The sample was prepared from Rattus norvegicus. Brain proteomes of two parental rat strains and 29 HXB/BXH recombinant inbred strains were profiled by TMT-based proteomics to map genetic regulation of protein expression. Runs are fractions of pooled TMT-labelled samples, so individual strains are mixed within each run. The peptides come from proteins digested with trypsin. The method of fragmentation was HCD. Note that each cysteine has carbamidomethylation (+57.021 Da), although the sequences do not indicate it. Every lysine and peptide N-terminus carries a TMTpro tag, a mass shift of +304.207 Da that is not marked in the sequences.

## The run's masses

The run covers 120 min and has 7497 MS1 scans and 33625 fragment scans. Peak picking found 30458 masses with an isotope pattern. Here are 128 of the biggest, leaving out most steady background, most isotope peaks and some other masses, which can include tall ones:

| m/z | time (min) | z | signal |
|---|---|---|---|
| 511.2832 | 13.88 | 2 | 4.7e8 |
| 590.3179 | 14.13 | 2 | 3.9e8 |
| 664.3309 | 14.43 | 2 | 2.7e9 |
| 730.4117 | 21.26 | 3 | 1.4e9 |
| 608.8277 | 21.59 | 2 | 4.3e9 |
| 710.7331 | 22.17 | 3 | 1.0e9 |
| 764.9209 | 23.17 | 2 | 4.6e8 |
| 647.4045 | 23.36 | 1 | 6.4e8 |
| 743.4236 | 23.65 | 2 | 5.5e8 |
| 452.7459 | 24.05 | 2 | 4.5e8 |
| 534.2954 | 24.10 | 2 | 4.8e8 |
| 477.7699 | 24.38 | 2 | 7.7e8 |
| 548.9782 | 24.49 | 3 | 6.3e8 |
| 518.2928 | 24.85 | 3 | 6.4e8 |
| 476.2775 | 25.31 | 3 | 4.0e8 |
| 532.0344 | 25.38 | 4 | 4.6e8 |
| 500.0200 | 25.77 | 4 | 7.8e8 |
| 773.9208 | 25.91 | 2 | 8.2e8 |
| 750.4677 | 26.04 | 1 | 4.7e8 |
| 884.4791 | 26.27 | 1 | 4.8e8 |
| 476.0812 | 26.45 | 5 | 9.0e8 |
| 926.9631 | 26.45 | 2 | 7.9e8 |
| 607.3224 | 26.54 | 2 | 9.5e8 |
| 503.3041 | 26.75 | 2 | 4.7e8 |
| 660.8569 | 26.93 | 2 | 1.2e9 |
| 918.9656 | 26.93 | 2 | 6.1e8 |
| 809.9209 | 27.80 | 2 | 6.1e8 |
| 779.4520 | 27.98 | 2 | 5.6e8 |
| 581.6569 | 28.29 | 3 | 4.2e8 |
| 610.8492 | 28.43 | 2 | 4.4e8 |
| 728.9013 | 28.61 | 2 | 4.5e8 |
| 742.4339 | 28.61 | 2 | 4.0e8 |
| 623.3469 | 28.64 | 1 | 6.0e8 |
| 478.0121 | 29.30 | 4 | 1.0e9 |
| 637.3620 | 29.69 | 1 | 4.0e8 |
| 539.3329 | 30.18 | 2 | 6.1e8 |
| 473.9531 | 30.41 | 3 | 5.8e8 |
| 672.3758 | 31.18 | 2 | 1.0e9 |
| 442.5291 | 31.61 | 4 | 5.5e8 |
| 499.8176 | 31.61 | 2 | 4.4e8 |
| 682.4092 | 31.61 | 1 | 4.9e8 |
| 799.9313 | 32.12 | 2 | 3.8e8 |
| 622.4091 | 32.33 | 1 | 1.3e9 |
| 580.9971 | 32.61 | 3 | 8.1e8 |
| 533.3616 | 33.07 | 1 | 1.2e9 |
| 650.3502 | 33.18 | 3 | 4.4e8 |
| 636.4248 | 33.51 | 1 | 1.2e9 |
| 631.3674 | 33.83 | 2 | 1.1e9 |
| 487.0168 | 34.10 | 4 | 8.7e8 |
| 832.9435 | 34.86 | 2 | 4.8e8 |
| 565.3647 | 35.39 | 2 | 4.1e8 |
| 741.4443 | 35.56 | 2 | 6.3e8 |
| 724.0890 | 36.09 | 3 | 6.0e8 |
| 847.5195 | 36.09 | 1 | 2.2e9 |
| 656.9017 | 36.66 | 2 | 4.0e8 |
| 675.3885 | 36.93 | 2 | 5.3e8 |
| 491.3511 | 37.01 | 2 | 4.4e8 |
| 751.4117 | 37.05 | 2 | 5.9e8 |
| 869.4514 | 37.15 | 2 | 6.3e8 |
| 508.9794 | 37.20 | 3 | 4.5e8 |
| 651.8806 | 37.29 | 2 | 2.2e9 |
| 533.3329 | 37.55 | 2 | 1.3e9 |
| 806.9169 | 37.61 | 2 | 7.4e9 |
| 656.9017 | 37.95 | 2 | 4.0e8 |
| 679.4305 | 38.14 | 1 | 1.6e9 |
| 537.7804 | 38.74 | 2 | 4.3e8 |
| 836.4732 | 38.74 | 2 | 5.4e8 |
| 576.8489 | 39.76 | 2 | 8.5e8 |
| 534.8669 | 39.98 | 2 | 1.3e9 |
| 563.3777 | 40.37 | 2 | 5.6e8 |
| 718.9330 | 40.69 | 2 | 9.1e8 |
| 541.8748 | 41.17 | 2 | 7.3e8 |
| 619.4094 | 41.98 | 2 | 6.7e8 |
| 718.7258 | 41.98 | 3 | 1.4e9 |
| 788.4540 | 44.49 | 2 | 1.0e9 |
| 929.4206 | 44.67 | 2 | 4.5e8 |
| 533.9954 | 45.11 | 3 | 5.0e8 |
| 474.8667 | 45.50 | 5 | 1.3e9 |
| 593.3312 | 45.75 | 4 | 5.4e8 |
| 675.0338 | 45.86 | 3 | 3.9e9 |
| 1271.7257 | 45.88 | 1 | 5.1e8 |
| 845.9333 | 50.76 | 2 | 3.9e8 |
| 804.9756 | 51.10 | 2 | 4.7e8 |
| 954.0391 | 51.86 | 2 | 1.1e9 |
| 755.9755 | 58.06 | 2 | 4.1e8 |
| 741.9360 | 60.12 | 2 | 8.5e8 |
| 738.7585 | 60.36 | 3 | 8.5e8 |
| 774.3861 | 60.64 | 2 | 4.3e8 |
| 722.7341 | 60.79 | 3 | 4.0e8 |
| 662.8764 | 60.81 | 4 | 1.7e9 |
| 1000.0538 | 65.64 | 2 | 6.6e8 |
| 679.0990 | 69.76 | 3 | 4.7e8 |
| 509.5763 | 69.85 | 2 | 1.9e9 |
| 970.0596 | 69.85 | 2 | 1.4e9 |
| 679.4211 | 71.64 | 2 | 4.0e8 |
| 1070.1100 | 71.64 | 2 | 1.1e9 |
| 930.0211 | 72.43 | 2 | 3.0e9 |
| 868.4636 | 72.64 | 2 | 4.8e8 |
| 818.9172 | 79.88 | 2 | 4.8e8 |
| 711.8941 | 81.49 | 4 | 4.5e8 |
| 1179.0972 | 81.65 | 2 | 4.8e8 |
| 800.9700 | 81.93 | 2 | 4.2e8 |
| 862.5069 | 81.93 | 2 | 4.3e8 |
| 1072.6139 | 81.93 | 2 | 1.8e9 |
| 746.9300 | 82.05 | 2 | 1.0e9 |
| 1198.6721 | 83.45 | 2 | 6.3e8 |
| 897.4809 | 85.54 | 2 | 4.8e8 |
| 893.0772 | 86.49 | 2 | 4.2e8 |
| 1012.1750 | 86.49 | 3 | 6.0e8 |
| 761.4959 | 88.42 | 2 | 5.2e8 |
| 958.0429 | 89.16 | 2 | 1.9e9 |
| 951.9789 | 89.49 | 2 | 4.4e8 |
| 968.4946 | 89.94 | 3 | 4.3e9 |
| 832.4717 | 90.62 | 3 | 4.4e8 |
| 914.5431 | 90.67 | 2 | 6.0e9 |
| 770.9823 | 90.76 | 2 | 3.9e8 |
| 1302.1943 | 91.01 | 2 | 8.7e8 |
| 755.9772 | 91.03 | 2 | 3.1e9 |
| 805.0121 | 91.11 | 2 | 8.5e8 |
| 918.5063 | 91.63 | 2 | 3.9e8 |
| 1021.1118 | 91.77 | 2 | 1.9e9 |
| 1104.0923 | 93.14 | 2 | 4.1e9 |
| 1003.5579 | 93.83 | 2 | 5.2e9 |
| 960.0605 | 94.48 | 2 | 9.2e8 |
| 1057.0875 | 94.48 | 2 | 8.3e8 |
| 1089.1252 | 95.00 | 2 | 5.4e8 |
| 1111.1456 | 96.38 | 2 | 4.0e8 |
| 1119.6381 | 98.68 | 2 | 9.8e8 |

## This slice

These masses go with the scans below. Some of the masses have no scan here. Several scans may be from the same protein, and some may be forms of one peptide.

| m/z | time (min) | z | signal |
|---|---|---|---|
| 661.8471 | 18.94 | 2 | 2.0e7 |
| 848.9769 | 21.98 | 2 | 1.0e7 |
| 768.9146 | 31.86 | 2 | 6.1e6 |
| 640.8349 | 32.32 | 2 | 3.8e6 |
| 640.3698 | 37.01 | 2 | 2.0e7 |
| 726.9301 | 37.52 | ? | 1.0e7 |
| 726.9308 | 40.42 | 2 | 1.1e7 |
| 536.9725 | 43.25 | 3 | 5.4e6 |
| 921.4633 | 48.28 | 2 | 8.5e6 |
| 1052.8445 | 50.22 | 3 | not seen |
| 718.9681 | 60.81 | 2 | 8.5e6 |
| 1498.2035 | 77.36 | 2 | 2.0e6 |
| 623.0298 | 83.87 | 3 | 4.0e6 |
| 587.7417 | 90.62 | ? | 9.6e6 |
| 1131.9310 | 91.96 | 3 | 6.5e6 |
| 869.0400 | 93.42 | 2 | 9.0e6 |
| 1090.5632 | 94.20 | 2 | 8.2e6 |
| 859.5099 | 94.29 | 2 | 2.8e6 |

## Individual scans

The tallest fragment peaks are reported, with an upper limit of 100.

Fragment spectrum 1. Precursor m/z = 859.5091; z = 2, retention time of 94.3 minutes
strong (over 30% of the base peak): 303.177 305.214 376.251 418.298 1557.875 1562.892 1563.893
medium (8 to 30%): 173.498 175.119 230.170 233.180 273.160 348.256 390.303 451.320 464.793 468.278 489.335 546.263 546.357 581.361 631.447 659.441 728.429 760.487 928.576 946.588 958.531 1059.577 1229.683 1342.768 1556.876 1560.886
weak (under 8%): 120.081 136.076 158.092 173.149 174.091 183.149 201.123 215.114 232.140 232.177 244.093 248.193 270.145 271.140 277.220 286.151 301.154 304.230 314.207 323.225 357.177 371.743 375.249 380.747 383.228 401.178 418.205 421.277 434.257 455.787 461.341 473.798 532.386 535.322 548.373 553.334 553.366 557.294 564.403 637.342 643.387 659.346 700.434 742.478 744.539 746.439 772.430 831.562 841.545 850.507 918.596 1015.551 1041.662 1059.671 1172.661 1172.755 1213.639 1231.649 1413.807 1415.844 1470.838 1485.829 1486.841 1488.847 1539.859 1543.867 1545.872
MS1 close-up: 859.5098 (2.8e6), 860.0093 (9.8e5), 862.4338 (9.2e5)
Putative IDs:
* ALGLTVSLIQDAGR (prob. 99%)
Source protein: Peptidyl-tRNA hydrolase 2, mitochondrial (Ptrh2, F6S1A7)
Peak assignments: [(158.092, "y1-NH3"), (175.119, "y1"), (201.123, "int(TV)"), (215.114, "y2-NH3"), (232.140, "y2"), (244.093, "int(QD)"), (286.151, "y3-NH3"), (303.177, "y3"), (305.214, "tag ion"), (314.207, "int(LTV)"), (348.256, "a1"), (357.177, "int(IQD)"), (376.251, "b1"), (401.178, "y4-NH3"), (418.205, "y4"), (461.341, "a2"), (489.335, "b2"), (546.263, "y5"), (546.357, "b3"), (631.447, "a4"), (659.346, "y6"), (659.441, "b4"), (742.478, "b5-H2O"), (760.487, "b5"), (772.430, "y7"), (841.545, "b6-H2O"), (850.507, "precursor-H2O^2"), (918.596, "a7"), (928.576, "b7-H2O"), (946.588, "b7"), (958.531, "y9"), (1041.662, "b8-H2O"), (1059.577, "y10"), (1059.671, "b8"), (1172.661, "y11"), (1172.755, "b9"), (1229.683, "y12"), (1342.768, "y13"), (1415.844, "b11")]

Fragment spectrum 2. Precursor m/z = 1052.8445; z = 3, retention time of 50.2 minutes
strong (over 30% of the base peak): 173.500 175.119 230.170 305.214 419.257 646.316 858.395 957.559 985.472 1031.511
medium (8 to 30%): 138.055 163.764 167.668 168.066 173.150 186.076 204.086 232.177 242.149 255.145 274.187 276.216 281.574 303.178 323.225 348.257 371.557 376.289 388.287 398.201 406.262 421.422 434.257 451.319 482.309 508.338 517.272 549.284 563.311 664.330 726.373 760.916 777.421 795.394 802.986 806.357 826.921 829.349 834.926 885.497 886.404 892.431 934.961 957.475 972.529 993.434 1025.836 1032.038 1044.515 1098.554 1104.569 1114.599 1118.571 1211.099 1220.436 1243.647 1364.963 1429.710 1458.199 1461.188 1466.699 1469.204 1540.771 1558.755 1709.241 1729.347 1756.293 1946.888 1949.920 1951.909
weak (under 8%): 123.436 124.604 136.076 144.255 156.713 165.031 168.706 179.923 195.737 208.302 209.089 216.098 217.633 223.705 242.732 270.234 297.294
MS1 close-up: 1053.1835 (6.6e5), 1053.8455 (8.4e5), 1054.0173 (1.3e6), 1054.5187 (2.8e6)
Putative IDs:
* NGSYCVLQM[Oxidation]DQSYKPDENEVR (prob. 99%)
Source protein: Bifunctional purine biosynthesis protein ATIC (Atic, O35567)
Peak assignments: [(136.076, "immonium Y"), (175.119, "y1"), (274.187, "y2"), (305.214, "tag ion"), (419.257, "b1"), (517.272, "y4"), (563.311, "b3"), (646.316, "y5"), (726.373, "b4"), (834.926, "y11^2"), (858.395, "y7"), (886.404, "b5"), (957.475, "a6"), (985.472, "b6"), (1031.511, "precursor-CH4SO^3"), (1098.554, "b7")]

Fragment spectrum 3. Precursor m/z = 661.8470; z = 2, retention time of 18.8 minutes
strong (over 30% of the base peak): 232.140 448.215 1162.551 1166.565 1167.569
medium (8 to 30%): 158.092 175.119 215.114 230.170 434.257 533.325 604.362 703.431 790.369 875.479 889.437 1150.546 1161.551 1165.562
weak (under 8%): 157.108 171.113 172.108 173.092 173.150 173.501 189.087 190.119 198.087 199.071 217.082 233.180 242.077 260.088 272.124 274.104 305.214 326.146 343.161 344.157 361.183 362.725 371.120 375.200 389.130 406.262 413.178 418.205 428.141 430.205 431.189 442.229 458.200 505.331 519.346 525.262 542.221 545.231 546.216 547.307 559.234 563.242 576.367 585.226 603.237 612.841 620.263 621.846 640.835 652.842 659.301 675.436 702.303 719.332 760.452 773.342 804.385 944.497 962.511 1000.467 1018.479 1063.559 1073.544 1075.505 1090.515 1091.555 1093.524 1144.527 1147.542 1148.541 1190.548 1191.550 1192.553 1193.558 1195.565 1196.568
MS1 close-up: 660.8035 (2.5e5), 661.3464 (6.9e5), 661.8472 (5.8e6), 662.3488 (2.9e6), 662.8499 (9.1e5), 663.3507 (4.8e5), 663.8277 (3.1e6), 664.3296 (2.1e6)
Putative IDs:
* EVAVGDSEGR (prob. 99%)
Source protein: Cytoplasmic dynein 1 intermediate chain 1 (Dync1i1, Q63100)
Peak assignments: [(157.108, "y1-H2O"), (158.092, "y1-NH3"), (171.113, "int(VA)"), (175.119, "y1"), (189.087, "int(SE-CO)"), (199.071, "int(SE-H2O)"), (215.114, "y2-NH3"), (217.082, "int(SE)"), (232.140, "y2"), (242.077, "int(GDS-H2O)"), (260.088, "int(GDS)"), (272.124, "int(VGD)"), (274.104, "int(SEG)"), (305.214, "tag ion"), (343.161, "int(AVGD)"), (344.157, "y3-NH3"), (361.183, "y3"), (389.130, "int(GDSE)"), (406.262, "a1"), (430.205, "y4-H2O"), (431.189, "y4-NH3"), (434.257, "b1"), (448.215, "y4"), (505.331, "a2"), (533.325, "b2"), (545.231, "y5-H2O"), (546.216, "y5-NH3"), (563.242, "y5"), (576.367, "a3"), (603.237, "y6-NH3"), (604.362, "b3"), (620.263, "y6"), (652.842, "precursor-H2O^2"), (675.436, "a4"), (702.303, "y7-NH3"), (703.431, "b4"), (719.332, "y7"), (760.452, "b5"), (773.342, "y8-NH3"), (790.369, "y8"), (875.479, "b6"), (889.437, "y9"), (944.497, "b7-H2O"), (962.511, "b7"), (1063.559, "a8"), (1073.544, "b8-H2O"), (1091.555, "b8")]

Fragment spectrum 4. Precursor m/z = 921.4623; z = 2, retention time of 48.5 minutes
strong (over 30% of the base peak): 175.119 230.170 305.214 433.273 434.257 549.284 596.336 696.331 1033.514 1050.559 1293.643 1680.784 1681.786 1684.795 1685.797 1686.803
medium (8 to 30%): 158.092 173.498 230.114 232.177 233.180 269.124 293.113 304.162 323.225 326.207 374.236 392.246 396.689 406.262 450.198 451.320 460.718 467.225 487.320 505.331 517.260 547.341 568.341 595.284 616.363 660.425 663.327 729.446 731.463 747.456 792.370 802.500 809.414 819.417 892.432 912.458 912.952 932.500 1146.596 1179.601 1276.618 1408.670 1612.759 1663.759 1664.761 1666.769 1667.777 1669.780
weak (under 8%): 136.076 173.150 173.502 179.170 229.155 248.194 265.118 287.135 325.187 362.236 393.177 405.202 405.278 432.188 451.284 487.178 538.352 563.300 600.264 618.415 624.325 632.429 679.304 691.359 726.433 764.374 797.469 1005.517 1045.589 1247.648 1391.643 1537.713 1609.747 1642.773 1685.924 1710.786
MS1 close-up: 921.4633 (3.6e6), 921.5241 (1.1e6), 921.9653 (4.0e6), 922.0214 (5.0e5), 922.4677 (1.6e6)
Putative IDs:
* EDNEQLLTQYER (prob. 99%)
Source protein: C-Jun-amino-terminal kinase-interacting protein 3 (Mapk8ip3, E9PSK7)
Peak assignments: [(136.076, "immonium Y"), (158.092, "y1-NH3"), (175.119, "y1"), (230.114, "int(TQ)"), (265.118, "int(YE-CO)"), (287.135, "y2-NH3"), (293.113, "int(YE)"), (304.162, "y2"), (305.214, "tag ion"), (393.177, "int(TQY)"), (406.262, "a1"), (434.257, "b1"), (450.198, "y3-NH3"), (467.225, "y3"), (487.178, "int(DNEQ)"), (549.284, "b2"), (595.284, "y4"), (663.327, "b3"), (679.304, "y5-NH3"), (696.331, "y5"), (764.374, "a4"), (792.370, "b4"), (809.414, "y6"), (912.458, "precursor-H2O^2"), (912.952, "precursor-NH3^2"), (1005.517, "a6"), (1033.514, "b6"), (1050.559, "y8"), (1146.596, "b7"), (1179.601, "y9"), (1247.648, "b8"), (1276.618, "y10-NH3"), (1293.643, "y10"), (1391.643, "y11-NH3"), (1408.670, "y11")]

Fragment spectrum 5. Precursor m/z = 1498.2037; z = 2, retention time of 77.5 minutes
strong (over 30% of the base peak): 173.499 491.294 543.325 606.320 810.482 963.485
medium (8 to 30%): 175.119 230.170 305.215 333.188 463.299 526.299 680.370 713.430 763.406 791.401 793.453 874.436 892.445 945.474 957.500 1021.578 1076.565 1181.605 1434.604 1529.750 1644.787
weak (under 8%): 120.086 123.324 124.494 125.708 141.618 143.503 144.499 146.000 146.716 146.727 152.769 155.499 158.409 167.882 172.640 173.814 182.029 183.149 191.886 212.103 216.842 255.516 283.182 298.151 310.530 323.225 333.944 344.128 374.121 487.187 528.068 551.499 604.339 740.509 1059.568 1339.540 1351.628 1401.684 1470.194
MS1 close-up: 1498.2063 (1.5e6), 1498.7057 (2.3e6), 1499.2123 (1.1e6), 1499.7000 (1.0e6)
Putative IDs:
* WDGQTAICDDGAGYCPNPGIPIGTR (prob. 99%)
Source protein: Complement C2 (Q7TP05)
Peak assignments: [(175.119, "y1"), (212.103, "int(PN)"), (305.215, "tag ion"), (333.188, "y3"), (463.299, "a1"), (491.294, "b1"), (526.299, "y5-NH3"), (543.325, "y5"), (606.320, "b2"), (713.430, "y7"), (763.406, "a4"), (791.401, "b4"), (793.453, "y8-NH3"), (810.482, "y8"), (874.436, "b5-H2O"), (892.445, "b5"), (945.474, "b6-H2O"), (963.485, "b6"), (1021.578, "y10"), (1076.565, "b7"), (1181.605, "y11"), (1351.628, "b9"), (1401.684, "y13"), (1529.750, "y15"), (1644.787, "y16")]

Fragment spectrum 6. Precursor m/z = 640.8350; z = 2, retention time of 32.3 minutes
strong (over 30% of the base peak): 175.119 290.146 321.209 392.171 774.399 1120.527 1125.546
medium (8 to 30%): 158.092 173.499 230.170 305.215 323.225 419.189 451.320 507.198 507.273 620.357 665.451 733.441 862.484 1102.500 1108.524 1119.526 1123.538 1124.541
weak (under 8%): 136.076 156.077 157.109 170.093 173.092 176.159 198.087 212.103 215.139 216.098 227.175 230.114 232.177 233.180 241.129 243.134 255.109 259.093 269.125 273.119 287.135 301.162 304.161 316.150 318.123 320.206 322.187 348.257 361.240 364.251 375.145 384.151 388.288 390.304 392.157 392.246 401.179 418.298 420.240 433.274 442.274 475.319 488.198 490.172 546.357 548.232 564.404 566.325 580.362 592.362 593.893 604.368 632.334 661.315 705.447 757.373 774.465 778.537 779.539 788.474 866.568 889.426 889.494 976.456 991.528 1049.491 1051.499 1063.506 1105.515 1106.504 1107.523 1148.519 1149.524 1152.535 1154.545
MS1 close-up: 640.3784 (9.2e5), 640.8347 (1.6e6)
Putative IDs:
* SDLLEEDR (prob. 99%)
Source protein: RAB24, member RAS oncogene family (Rab24, A0A096MKB0)
Peak assignments: [(157.109, "y1-H2O"), (158.092, "y1-NH3"), (175.119, "y1"), (273.119, "y2-NH3"), (290.146, "y2"), (305.215, "tag ion"), (364.251, "a1"), (392.246, "b1"), (401.179, "y3-H2O"), (419.189, "y3"), (507.273, "b2"), (548.232, "y4"), (592.362, "a3"), (620.357, "b3"), (661.315, "y5"), (705.447, "a4"), (733.441, "b4"), (757.373, "y6-NH3"), (774.399, "y6"), (862.484, "b5"), (889.426, "y7"), (991.528, "b6")]

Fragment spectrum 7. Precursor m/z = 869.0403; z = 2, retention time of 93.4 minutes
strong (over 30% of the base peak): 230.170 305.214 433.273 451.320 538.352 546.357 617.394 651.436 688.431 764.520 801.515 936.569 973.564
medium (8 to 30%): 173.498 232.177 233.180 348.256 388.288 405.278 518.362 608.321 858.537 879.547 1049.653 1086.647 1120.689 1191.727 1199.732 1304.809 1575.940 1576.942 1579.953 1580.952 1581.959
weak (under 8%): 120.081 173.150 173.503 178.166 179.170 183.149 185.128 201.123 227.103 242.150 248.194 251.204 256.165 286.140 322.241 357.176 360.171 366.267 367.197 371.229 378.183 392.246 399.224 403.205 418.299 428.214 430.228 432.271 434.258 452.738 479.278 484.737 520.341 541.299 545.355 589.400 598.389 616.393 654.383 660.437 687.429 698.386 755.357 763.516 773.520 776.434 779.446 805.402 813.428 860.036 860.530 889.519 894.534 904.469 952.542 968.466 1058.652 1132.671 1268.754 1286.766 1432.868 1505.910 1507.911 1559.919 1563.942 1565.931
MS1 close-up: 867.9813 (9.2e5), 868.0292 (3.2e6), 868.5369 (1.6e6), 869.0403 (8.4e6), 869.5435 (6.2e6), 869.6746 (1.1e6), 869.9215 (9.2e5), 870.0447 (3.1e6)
Putative IDs:
* QLAALGDILSK (prob. 99%)
Source protein: Rho guanine nucleotide exchange factor 11 (Arhgef11, Q9ES67)
Peak assignments: [(185.128, "int(LA)"), (201.123, "int(LS)"), (242.150, "int(ALG)"), (256.165, "int(LAA)"), (286.140, "int(LGD)"), (305.214, "tag ion"), (357.176, "int(ALGD)"), (399.224, "int(LGDI)"), (405.278, "a1"), (433.273, "b1"), (451.320, "y1"), (518.362, "a2"), (520.341, "y2-H2O"), (538.352, "y2"), (546.357, "b2"), (589.400, "a3"), (617.394, "b3"), (651.436, "y3"), (660.437, "a4"), (688.431, "b4"), (764.520, "y4"), (773.520, "a5"), (801.515, "b5"), (858.537, "b6"), (860.036, "precursor-H2O^2"), (860.530, "precursor-NH3^2"), (879.547, "y5"), (936.569, "y6"), (973.564, "b7"), (1049.653, "y7"), (1058.652, "a8"), (1086.647, "b8"), (1120.689, "y8"), (1191.727, "y9"), (1199.732, "b9"), (1268.754, "b10-H2O"), (1286.766, "b10"), (1304.809, "y10")]

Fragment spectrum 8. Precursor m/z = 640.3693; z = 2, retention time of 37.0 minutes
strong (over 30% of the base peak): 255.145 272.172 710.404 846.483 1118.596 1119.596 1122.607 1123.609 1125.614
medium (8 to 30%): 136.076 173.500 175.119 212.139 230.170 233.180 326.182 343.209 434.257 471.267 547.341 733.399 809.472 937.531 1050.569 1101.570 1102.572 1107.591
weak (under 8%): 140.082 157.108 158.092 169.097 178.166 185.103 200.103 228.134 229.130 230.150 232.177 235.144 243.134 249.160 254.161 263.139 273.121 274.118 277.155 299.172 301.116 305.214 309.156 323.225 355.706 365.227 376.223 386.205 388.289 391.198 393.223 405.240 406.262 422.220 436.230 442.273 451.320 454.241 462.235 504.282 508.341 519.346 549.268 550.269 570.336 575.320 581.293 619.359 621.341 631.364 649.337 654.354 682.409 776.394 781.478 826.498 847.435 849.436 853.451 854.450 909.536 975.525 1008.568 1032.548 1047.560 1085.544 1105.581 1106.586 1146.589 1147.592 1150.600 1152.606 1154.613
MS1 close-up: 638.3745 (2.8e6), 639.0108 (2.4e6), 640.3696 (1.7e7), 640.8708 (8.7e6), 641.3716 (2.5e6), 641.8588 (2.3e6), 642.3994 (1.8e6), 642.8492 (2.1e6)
Putative IDs:
* EIYVQAPR (prob. 99%)
Source protein: Leucine-rich repeat LGI family, member 2 (Lgi2, B5DF14)
Peak assignments: [(136.076, "immonium Y"), (157.108, "y1-H2O"), (158.092, "y1-NH3"), (169.097, "int(AP)"), (175.119, "y1"), (200.103, "int(QA)"), (228.134, "int(VQ)"), (235.144, "int(YV-CO)"), (254.161, "y2-H2O"), (255.145, "y2-NH3"), (263.139, "int(YV)"), (272.172, "y2"), (277.155, "y5-NH3^2"), (299.172, "int(VQA)"), (305.214, "tag ion"), (326.182, "y3-NH3"), (343.209, "y3"), (376.223, "int(IYV)"), (391.198, "int(YVQ)"), (406.262, "a1"), (434.257, "b1"), (454.241, "y4-NH3"), (462.235, "int(YVQA)"), (471.267, "y4"), (504.282, "int(IYVQ)"), (519.346, "a2"), (547.341, "b2"), (570.336, "y5"), (631.364, "precursor-H2O^2"), (682.409, "a3"), (710.404, "b3"), (733.399, "y6"), (781.478, "a4"), (809.472, "b4"), (846.483, "y7"), (909.536, "a5"), (937.531, "b5"), (1008.568, "b6")]

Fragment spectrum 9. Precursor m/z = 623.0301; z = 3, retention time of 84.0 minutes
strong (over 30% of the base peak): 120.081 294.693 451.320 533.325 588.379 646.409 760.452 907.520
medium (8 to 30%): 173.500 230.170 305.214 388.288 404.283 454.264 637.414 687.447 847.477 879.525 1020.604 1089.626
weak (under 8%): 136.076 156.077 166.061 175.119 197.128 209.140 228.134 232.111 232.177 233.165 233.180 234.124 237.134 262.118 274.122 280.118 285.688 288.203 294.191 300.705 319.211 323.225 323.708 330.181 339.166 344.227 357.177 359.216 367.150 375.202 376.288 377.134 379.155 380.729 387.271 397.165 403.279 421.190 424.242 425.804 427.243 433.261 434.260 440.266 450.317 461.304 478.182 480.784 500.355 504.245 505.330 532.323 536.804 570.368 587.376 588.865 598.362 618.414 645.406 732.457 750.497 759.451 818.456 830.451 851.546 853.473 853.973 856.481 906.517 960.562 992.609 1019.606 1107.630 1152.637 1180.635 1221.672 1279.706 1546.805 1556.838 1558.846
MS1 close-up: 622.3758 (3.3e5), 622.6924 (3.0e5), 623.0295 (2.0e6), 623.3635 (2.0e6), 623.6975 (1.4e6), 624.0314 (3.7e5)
Putative IDs:
* GVEVAFLGTRTGLSR (prob. 90%)
Source protein: Calcium channel, voltage-dependent, alpha 2/delta 3 subunit, isoform CRA_a (Cacna2d3, A6KG58)
Peak assignments: [(120.081, "immonium F"), (175.119, "y1"), (305.214, "tag ion"), (424.242, "y8^2"), (461.304, "b2"), (480.784, "y9^2"), (732.457, "a5"), (760.452, "b5"), (830.451, "y8-NH3"), (847.477, "y8"), (879.525, "a6"), (907.520, "b6"), (960.562, "y9"), (992.609, "a7"), (1020.604, "b7"), (1089.626, "y10-H2O"), (1107.630, "y10")]

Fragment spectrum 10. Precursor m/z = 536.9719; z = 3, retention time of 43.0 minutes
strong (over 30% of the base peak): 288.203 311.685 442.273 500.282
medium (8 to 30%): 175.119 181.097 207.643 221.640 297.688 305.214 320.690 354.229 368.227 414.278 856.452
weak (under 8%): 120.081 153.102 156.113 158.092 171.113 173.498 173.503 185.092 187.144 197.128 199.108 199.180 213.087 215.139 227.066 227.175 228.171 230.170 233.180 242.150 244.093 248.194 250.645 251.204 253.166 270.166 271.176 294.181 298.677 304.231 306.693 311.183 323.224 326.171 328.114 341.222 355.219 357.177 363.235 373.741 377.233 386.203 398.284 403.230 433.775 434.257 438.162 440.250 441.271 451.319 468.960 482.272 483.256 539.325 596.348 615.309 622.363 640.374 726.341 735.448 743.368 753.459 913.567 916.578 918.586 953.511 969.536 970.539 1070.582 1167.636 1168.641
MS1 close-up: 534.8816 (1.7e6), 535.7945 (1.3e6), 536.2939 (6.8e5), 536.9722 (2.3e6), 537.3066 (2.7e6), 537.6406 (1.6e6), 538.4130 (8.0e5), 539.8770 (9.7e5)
Putative IDs:
* HPTLLQDPDLR (prob. 99%)
Source protein: Sorting nexin-2 (Snx2, F7ENB2)
Peak assignments: [(158.092, "y1-NH3"), (171.113, "int(PT-CO)"), (175.119, "y1"), (181.097, "int(PT-H2O)"), (185.092, "int(DP-CO)"), (187.144, "int(TL-CO)"), (197.128, "int(TL-H2O)"), (199.108, "int(PT)"), (199.180, "int(LL-CO)"), (213.087, "int(DP)"), (215.139, "int(TL)"), (221.640, "b1^2"), (227.175, "int(LL)"), (242.150, "int(LQ)"), (244.093, "int(QD)"), (250.645, "y4^2"), (270.166, "b2^2"), (271.176, "y2-NH3"), (288.203, "y2"), (305.214, "tag ion"), (311.685, "b3-H2O^2"), (320.690, "b3^2"), (326.171, "int(PDL)"), (328.114, "int(DPD)"), (357.177, "int(LQD)"), (368.227, "b4-H2O^2"), (377.233, "b4^2"), (386.203, "y3-NH3"), (403.230, "y3"), (414.278, "a1"), (433.775, "b5^2"), (442.273, "b1"), (482.272, "y4-H2O"), (483.256, "y4-NH3"), (500.282, "y4"), (539.325, "b2"), (615.309, "y5"), (622.363, "b3-H2O"), (640.374, "b3"), (726.341, "y6-NH3"), (735.448, "b4-H2O"), (743.368, "y6"), (753.459, "b4"), (856.452, "y7"), (969.536, "y8"), (970.539, "y8 iso1"), (1070.582, "y9"), (1167.636, "y10"), (1168.641, "y10 iso1")]

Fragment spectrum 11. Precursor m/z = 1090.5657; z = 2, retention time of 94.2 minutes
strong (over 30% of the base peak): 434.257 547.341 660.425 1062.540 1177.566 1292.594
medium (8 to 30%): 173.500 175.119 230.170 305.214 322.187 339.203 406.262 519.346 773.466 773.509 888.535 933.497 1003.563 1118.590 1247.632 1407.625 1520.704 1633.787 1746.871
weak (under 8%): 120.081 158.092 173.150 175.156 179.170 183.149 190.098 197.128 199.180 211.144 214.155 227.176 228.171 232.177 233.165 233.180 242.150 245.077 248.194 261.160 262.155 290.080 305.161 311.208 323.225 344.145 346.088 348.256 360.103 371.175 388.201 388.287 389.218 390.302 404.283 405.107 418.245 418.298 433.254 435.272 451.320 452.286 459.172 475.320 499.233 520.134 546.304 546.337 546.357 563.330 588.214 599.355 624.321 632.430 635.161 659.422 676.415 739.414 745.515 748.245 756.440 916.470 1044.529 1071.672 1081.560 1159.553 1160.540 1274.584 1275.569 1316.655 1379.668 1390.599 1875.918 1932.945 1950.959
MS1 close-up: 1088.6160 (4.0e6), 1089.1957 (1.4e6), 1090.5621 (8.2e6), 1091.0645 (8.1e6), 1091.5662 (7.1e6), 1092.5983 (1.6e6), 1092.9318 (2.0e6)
Putative IDs:
* EIILDDDECPLQIFR (prob. 99%)
Source protein: Afadin (Afdn, O35889)
Peak assignments: [(120.081, "immonium F"), (158.092, "y1-NH3"), (175.119, "y1"), (183.149, "int(PL-CO)"), (199.180, "int(II-CO)"), (211.144, "int(PL)"), (214.155, "int(LQ-CO)"), (227.176, "int(II)"), (233.165, "int(IF-CO)"), (242.150, "int(LQ)"), (245.077, "int(DE)"), (261.160, "int(IF)"), (290.080, "int(EC)"), (305.161, "y2-NH3"), (305.214, "tag ion"), (322.187, "y2"), (339.203, "int(PLQ)"), (344.145, "int(LDD)"), (346.088, "int(DDD)"), (360.103, "int(DDE)"), (371.175, "int(CPL)"), (389.218, "int(QIF)"), (405.107, "int(DEC)"), (406.262, "a1"), (418.245, "y3-NH3"), (434.257, "b1"), (435.272, "y3"), (452.286, "int(PLQI)"), (459.172, "int(LDDD)"), (499.233, "int(CPLQ)"), (519.346, "a2"), (520.134, "int(DDEC)"), (546.304, "y4-NH3"), (547.341, "b2"), (563.330, "y4"), (599.355, "int(PLQIF)"), (632.430, "a3"), (660.425, "b3"), (676.415, "y5"), (745.515, "a4"), (756.440, "y6-NH3"), (773.466, "y6"), (773.509, "b4"), (888.535, "b5"), (916.470, "y7-NH3"), (933.497, "y7"), (1003.563, "b6"), (1044.529, "y8-H2O"), (1062.540, "y8"), (1081.560, "precursor-H2O^2"), (1118.590, "b7"), (1159.553, "y9-H2O"), (1160.540, "y9-NH3"), (1177.566, "y9"), (1247.632, "b8"), (1274.584, "y10-H2O"), (1275.569, "y10-NH3"), (1292.594, "y10"), (1390.599, "y11-NH3"), (1407.625, "y11"), (1520.704, "y12"), (1633.787, "y13"), (1746.871, "y14")]

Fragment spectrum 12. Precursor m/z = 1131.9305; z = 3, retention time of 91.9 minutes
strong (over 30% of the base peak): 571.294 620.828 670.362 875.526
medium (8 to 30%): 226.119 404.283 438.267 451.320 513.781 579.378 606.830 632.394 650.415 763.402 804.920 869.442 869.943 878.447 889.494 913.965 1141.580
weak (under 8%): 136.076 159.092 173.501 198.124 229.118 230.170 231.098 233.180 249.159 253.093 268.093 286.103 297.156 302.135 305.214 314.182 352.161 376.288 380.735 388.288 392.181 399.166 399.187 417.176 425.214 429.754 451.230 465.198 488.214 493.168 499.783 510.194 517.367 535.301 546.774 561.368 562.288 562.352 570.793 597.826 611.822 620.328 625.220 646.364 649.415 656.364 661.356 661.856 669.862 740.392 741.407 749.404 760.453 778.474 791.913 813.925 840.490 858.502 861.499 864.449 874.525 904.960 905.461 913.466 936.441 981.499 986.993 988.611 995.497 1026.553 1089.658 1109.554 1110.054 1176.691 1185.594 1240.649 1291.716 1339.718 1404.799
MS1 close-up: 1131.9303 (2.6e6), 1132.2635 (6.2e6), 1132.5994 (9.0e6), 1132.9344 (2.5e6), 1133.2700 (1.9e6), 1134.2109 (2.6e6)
Putative IDs:
* VIDQEHDVVWTEAYIDSTLPQAQK (prob. 99%)
Source protein: Calcium channel, voltage-dependent, alpha 2/delta 3 subunit, isoform CRA_a (Cacna2d3, A6KG58)
Peak assignments: [(136.076, "immonium Y"), (159.092, "immonium W"), (198.124, "int(PQ-CO)"), (226.119, "int(PQ)"), (229.118, "int(ID)"), (231.098, "int(TE)"), (253.093, "int(HD)"), (297.156, "int(PQA)"), (302.135, "int(TEA)"), (305.214, "tag ion"), (352.161, "int(HDV)"), (376.288, "a1"), (392.181, "int(YID)"), (399.166, "int(WTE-H2O)"), (404.283, "b1"), (417.176, "int(WTE)"), (425.214, "int(PQAQ)"), (429.754, "y5-NH3^2"), (438.267, "y5^2"), (451.230, "int(HDVV)"), (451.320, "y1"), (465.198, "int(TEAY)"), (488.214, "int(WTEA)"), (510.194, "int(DQEH)"), (513.781, "b6^2"), (517.367, "b2"), (561.368, "y2-H2O"), (562.288, "b7-H2O^2"), (562.352, "y2-NH3"), (571.294, "b7^2"), (579.378, "y2"), (611.822, "b8-H2O^2"), (620.828, "b8^2"), (632.394, "b3"), (646.364, "y9^2"), (650.415, "y3"), (661.356, "b9-H2O^2"), (661.856, "b9-NH3^2"), (670.362, "b9^2"), (760.453, "b4"), (763.402, "b10^2"), (778.474, "y4"), (804.920, "b11-H2O^2"), (813.925, "b11^2"), (858.502, "y5-NH3"), (861.499, "a5"), (869.442, "b12-H2O^2"), (869.943, "b12-H2O^2 iso1"), (875.526, "y5"), (878.447, "b12^2"), (889.494, "b5"), (904.960, "b13-H2O^2"), (913.965, "b13^2"), (988.611, "y6"), (995.497, "b14^2"), (1026.553, "b6"), (1089.658, "y7"), (1109.554, "b16^2"), (1110.054, "b16^2 iso1"), (1141.580, "b7"), (1176.691, "y8"), (1240.649, "b8"), (1291.716, "y9"), (1339.718, "b9"), (1404.799, "y10")]

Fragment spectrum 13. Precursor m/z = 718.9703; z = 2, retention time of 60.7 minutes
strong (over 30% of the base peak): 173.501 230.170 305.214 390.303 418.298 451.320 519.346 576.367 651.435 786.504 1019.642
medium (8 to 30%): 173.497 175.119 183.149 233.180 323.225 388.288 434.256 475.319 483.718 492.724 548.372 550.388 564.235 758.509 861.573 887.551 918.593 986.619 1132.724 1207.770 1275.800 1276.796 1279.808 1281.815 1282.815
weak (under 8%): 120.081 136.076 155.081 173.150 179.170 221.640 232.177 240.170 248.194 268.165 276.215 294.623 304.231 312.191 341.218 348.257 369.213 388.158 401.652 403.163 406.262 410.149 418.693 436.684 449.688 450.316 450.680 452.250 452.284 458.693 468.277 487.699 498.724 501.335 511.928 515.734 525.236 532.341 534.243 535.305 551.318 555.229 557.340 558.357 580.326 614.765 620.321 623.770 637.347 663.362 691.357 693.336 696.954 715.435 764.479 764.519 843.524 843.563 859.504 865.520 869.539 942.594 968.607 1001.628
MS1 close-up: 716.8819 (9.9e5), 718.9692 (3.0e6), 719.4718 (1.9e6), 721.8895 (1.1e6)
Putative IDs:
* ITGPITVK (prob. 99%)
Source protein: Noelin-3 (Olfm3, P63057)
Peak assignments: [(155.081, "int(GP)"), (268.165, "int(GPI)"), (305.214, "tag ion"), (312.191, "int(PIT)"), (369.213, "int(TGPI)"), (390.303, "a1"), (418.298, "b1"), (451.320, "y1"), (501.335, "b2-H2O"), (519.346, "b2"), (548.372, "a3"), (550.388, "y2"), (558.357, "b3-H2O"), (576.367, "b3"), (651.435, "y3"), (758.509, "a5"), (764.519, "y4"), (786.504, "b5"), (843.563, "y5-H2O"), (861.573, "y5"), (869.539, "b6-H2O"), (887.551, "b6"), (918.593, "y6"), (968.607, "b7-H2O"), (986.619, "b7"), (1001.628, "y7-H2O"), (1019.642, "y7")]

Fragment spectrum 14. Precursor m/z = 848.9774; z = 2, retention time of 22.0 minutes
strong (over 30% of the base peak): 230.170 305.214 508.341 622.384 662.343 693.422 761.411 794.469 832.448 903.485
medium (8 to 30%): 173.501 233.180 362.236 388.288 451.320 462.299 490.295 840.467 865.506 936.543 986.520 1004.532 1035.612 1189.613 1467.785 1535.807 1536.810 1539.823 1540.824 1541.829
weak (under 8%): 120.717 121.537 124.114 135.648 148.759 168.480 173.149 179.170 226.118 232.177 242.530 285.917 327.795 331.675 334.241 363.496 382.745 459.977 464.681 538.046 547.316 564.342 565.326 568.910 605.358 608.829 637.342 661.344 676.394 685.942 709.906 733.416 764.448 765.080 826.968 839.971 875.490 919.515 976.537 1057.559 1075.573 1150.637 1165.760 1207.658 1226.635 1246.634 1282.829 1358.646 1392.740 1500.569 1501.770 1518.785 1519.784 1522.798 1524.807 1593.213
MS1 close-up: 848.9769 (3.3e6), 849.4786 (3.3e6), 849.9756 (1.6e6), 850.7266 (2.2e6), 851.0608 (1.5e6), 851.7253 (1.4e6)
Putative IDs:
* GQGDVAATANGK (prob. 99%)
Source protein: C-Jun-amino-terminal kinase-interacting protein 3 (Mapk8ip3, E9PSK7)
Peak assignments: [(305.214, "tag ion"), (334.241, "a1"), (362.236, "b1"), (451.320, "y1"), (462.299, "a2"), (490.295, "b2"), (508.341, "y2"), (547.316, "b3"), (605.358, "y3-NH3"), (622.384, "y3"), (662.343, "b4"), (676.394, "y4-NH3"), (693.422, "y4"), (733.416, "a5"), (761.411, "b5"), (794.469, "y5"), (832.448, "b6"), (839.971, "precursor-H2O^2"), (840.467, "precursor-NH3^2"), (865.506, "y6"), (875.490, "a7"), (903.485, "b7"), (919.515, "y7-NH3"), (936.543, "y7"), (976.537, "a8"), (986.520, "b8-H2O"), (1004.532, "b8"), (1035.612, "y8"), (1057.559, "b9-H2O"), (1075.573, "b9"), (1150.637, "y9"), (1189.613, "b10"), (1207.658, "y10"), (1246.634, "b11")]

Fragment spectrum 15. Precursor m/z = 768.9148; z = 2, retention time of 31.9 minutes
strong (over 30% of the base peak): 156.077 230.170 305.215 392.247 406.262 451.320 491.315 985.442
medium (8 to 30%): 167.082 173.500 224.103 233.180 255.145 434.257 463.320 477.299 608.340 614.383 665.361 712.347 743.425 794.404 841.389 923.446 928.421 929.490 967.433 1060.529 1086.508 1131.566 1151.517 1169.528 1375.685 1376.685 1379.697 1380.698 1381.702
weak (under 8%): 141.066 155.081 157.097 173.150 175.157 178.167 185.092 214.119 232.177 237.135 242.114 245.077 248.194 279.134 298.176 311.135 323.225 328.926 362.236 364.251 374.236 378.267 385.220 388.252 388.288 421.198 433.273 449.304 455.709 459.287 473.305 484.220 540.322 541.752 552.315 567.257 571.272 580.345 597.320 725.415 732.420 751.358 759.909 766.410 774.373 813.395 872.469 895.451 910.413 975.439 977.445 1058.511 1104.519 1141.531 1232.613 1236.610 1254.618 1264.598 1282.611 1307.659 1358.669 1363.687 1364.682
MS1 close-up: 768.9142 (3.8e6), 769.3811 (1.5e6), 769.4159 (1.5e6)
Putative IDs:
* TAMGEEYK (prob. 99%)
Source protein: Tryptophan--tRNA ligase, cytoplasmic (Wars1, Q6P7B0)
Peak assignments: [(305.215, "tag ion"), (378.267, "a1"), (406.262, "b1"), (449.304, "a2"), (451.320, "y1"), (459.287, "b2-H2O"), (477.299, "b2"), (580.345, "a3"), (608.340, "b3"), (614.383, "y2"), (665.361, "b4"), (725.415, "y3-H2O"), (743.425, "y3"), (759.909, "precursor-H2O^2"), (766.410, "a5"), (794.404, "b5"), (872.469, "y4"), (895.451, "a6"), (923.446, "b6"), (929.490, "y5"), (1058.511, "a7"), (1060.529, "y6"), (1086.508, "b7"), (1131.566, "y7")]

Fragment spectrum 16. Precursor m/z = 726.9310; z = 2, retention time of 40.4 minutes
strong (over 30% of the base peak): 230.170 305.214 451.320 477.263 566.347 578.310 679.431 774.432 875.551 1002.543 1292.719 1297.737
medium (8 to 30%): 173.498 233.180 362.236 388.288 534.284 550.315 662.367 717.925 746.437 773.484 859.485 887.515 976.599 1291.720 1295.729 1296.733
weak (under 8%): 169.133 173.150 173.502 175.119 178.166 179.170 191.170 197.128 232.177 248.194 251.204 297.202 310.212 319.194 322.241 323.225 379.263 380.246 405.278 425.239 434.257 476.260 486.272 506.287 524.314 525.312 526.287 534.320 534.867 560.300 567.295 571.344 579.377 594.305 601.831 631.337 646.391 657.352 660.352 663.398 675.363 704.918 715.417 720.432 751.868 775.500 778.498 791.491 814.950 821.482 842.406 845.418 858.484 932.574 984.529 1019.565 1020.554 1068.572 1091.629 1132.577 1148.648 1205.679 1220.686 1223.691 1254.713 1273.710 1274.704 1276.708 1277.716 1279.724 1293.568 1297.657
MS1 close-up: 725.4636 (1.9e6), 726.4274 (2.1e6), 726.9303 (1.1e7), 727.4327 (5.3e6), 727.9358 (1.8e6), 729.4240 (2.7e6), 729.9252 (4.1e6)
Putative IDs:
* GDTPVLDK (prob. 99%)
Source protein: C-Jun-amino-terminal kinase-interacting protein 3 (Mapk8ip3, E9PSK7)
Peak assignments: [(169.133, "int(PV-CO)"), (197.128, "int(PV)"), (305.214, "tag ion"), (310.212, "int(PVL)"), (362.236, "b1"), (425.239, "int(PVLD)"), (451.320, "y1"), (477.263, "b2"), (550.315, "a3"), (560.300, "b3-H2O"), (566.347, "y2"), (578.310, "b3"), (657.352, "b4-H2O"), (675.363, "b4"), (679.431, "y3"), (717.925, "precursor-H2O^2"), (746.437, "a5"), (774.432, "b5"), (778.498, "y4"), (875.551, "y5"), (887.515, "b6"), (976.599, "y6"), (984.529, "b7-H2O"), (1002.543, "b7"), (1091.629, "y7")]

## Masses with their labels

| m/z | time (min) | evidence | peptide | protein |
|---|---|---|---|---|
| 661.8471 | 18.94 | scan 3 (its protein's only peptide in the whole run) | EVAVGDSEGR | Dync1i1 (rests on one peptide) |
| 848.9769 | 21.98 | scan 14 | GQGDVAATANGK | Mapk8ip3 |
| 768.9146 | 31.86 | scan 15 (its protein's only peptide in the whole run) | TAMGEEYK | Wars1 (rests on one peptide) |
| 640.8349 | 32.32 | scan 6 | SDLLEEDR | Rab24 |
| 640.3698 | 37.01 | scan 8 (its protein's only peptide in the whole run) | EIYVQAPR | Lgi2 (rests on one peptide) |
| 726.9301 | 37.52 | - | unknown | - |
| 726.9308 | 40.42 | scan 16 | GDTPVLDK | Mapk8ip3 |
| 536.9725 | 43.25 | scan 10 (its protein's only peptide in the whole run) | HPTLLQDPDLR | Snx2 (rests on one peptide) |
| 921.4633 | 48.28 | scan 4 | EDNEQLLTQYER | Mapk8ip3 |
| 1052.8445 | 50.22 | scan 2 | NGSYCVLQM[Oxidation]DQSYKPDENEVR | Atic |
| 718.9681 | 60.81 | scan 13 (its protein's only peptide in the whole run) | ITGPITVK | Olfm3 (rests on one peptide) |
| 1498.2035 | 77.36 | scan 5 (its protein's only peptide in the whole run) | WDGQTAICDDGAGYCPNPGIPIGTR | Complement C2 (Q7TP05) (rests on one peptide) |
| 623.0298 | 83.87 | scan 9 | GVEVAFLGTRTGLSR | Cacna2d3 |
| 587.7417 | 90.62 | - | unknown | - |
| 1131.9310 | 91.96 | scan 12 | VIDQEHDVVWTEAYIDSTLPQAQK | Cacna2d3 |
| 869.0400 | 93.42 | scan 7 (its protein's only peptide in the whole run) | QLAALGDILSK | Arhgef11 (rests on one peptide) |
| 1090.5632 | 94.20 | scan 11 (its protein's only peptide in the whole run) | EIILDDDECPLQIFR | Afdn (rests on one peptide) |
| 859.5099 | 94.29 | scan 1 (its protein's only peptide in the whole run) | ALGLTVSLIQDAGR | Ptrh2 (rests on one peptide) |

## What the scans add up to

- Scans 4, 14 and 16: 3 peptides of C-Jun-amino-terminal kinase-interacting protein 3 (Mapk8ip3, E9PSK7). These scans cover residues 85-96 and 852-871 of its 1322 residues.
- Scans 9 and 12: 2 peptides of Calcium channel, voltage-dependent, alpha 2/delta 3 subunit, isoform CRA_a (Cacna2d3, A6KG58). These scans cover residues 266-289 and 545-559 of its 930 residues.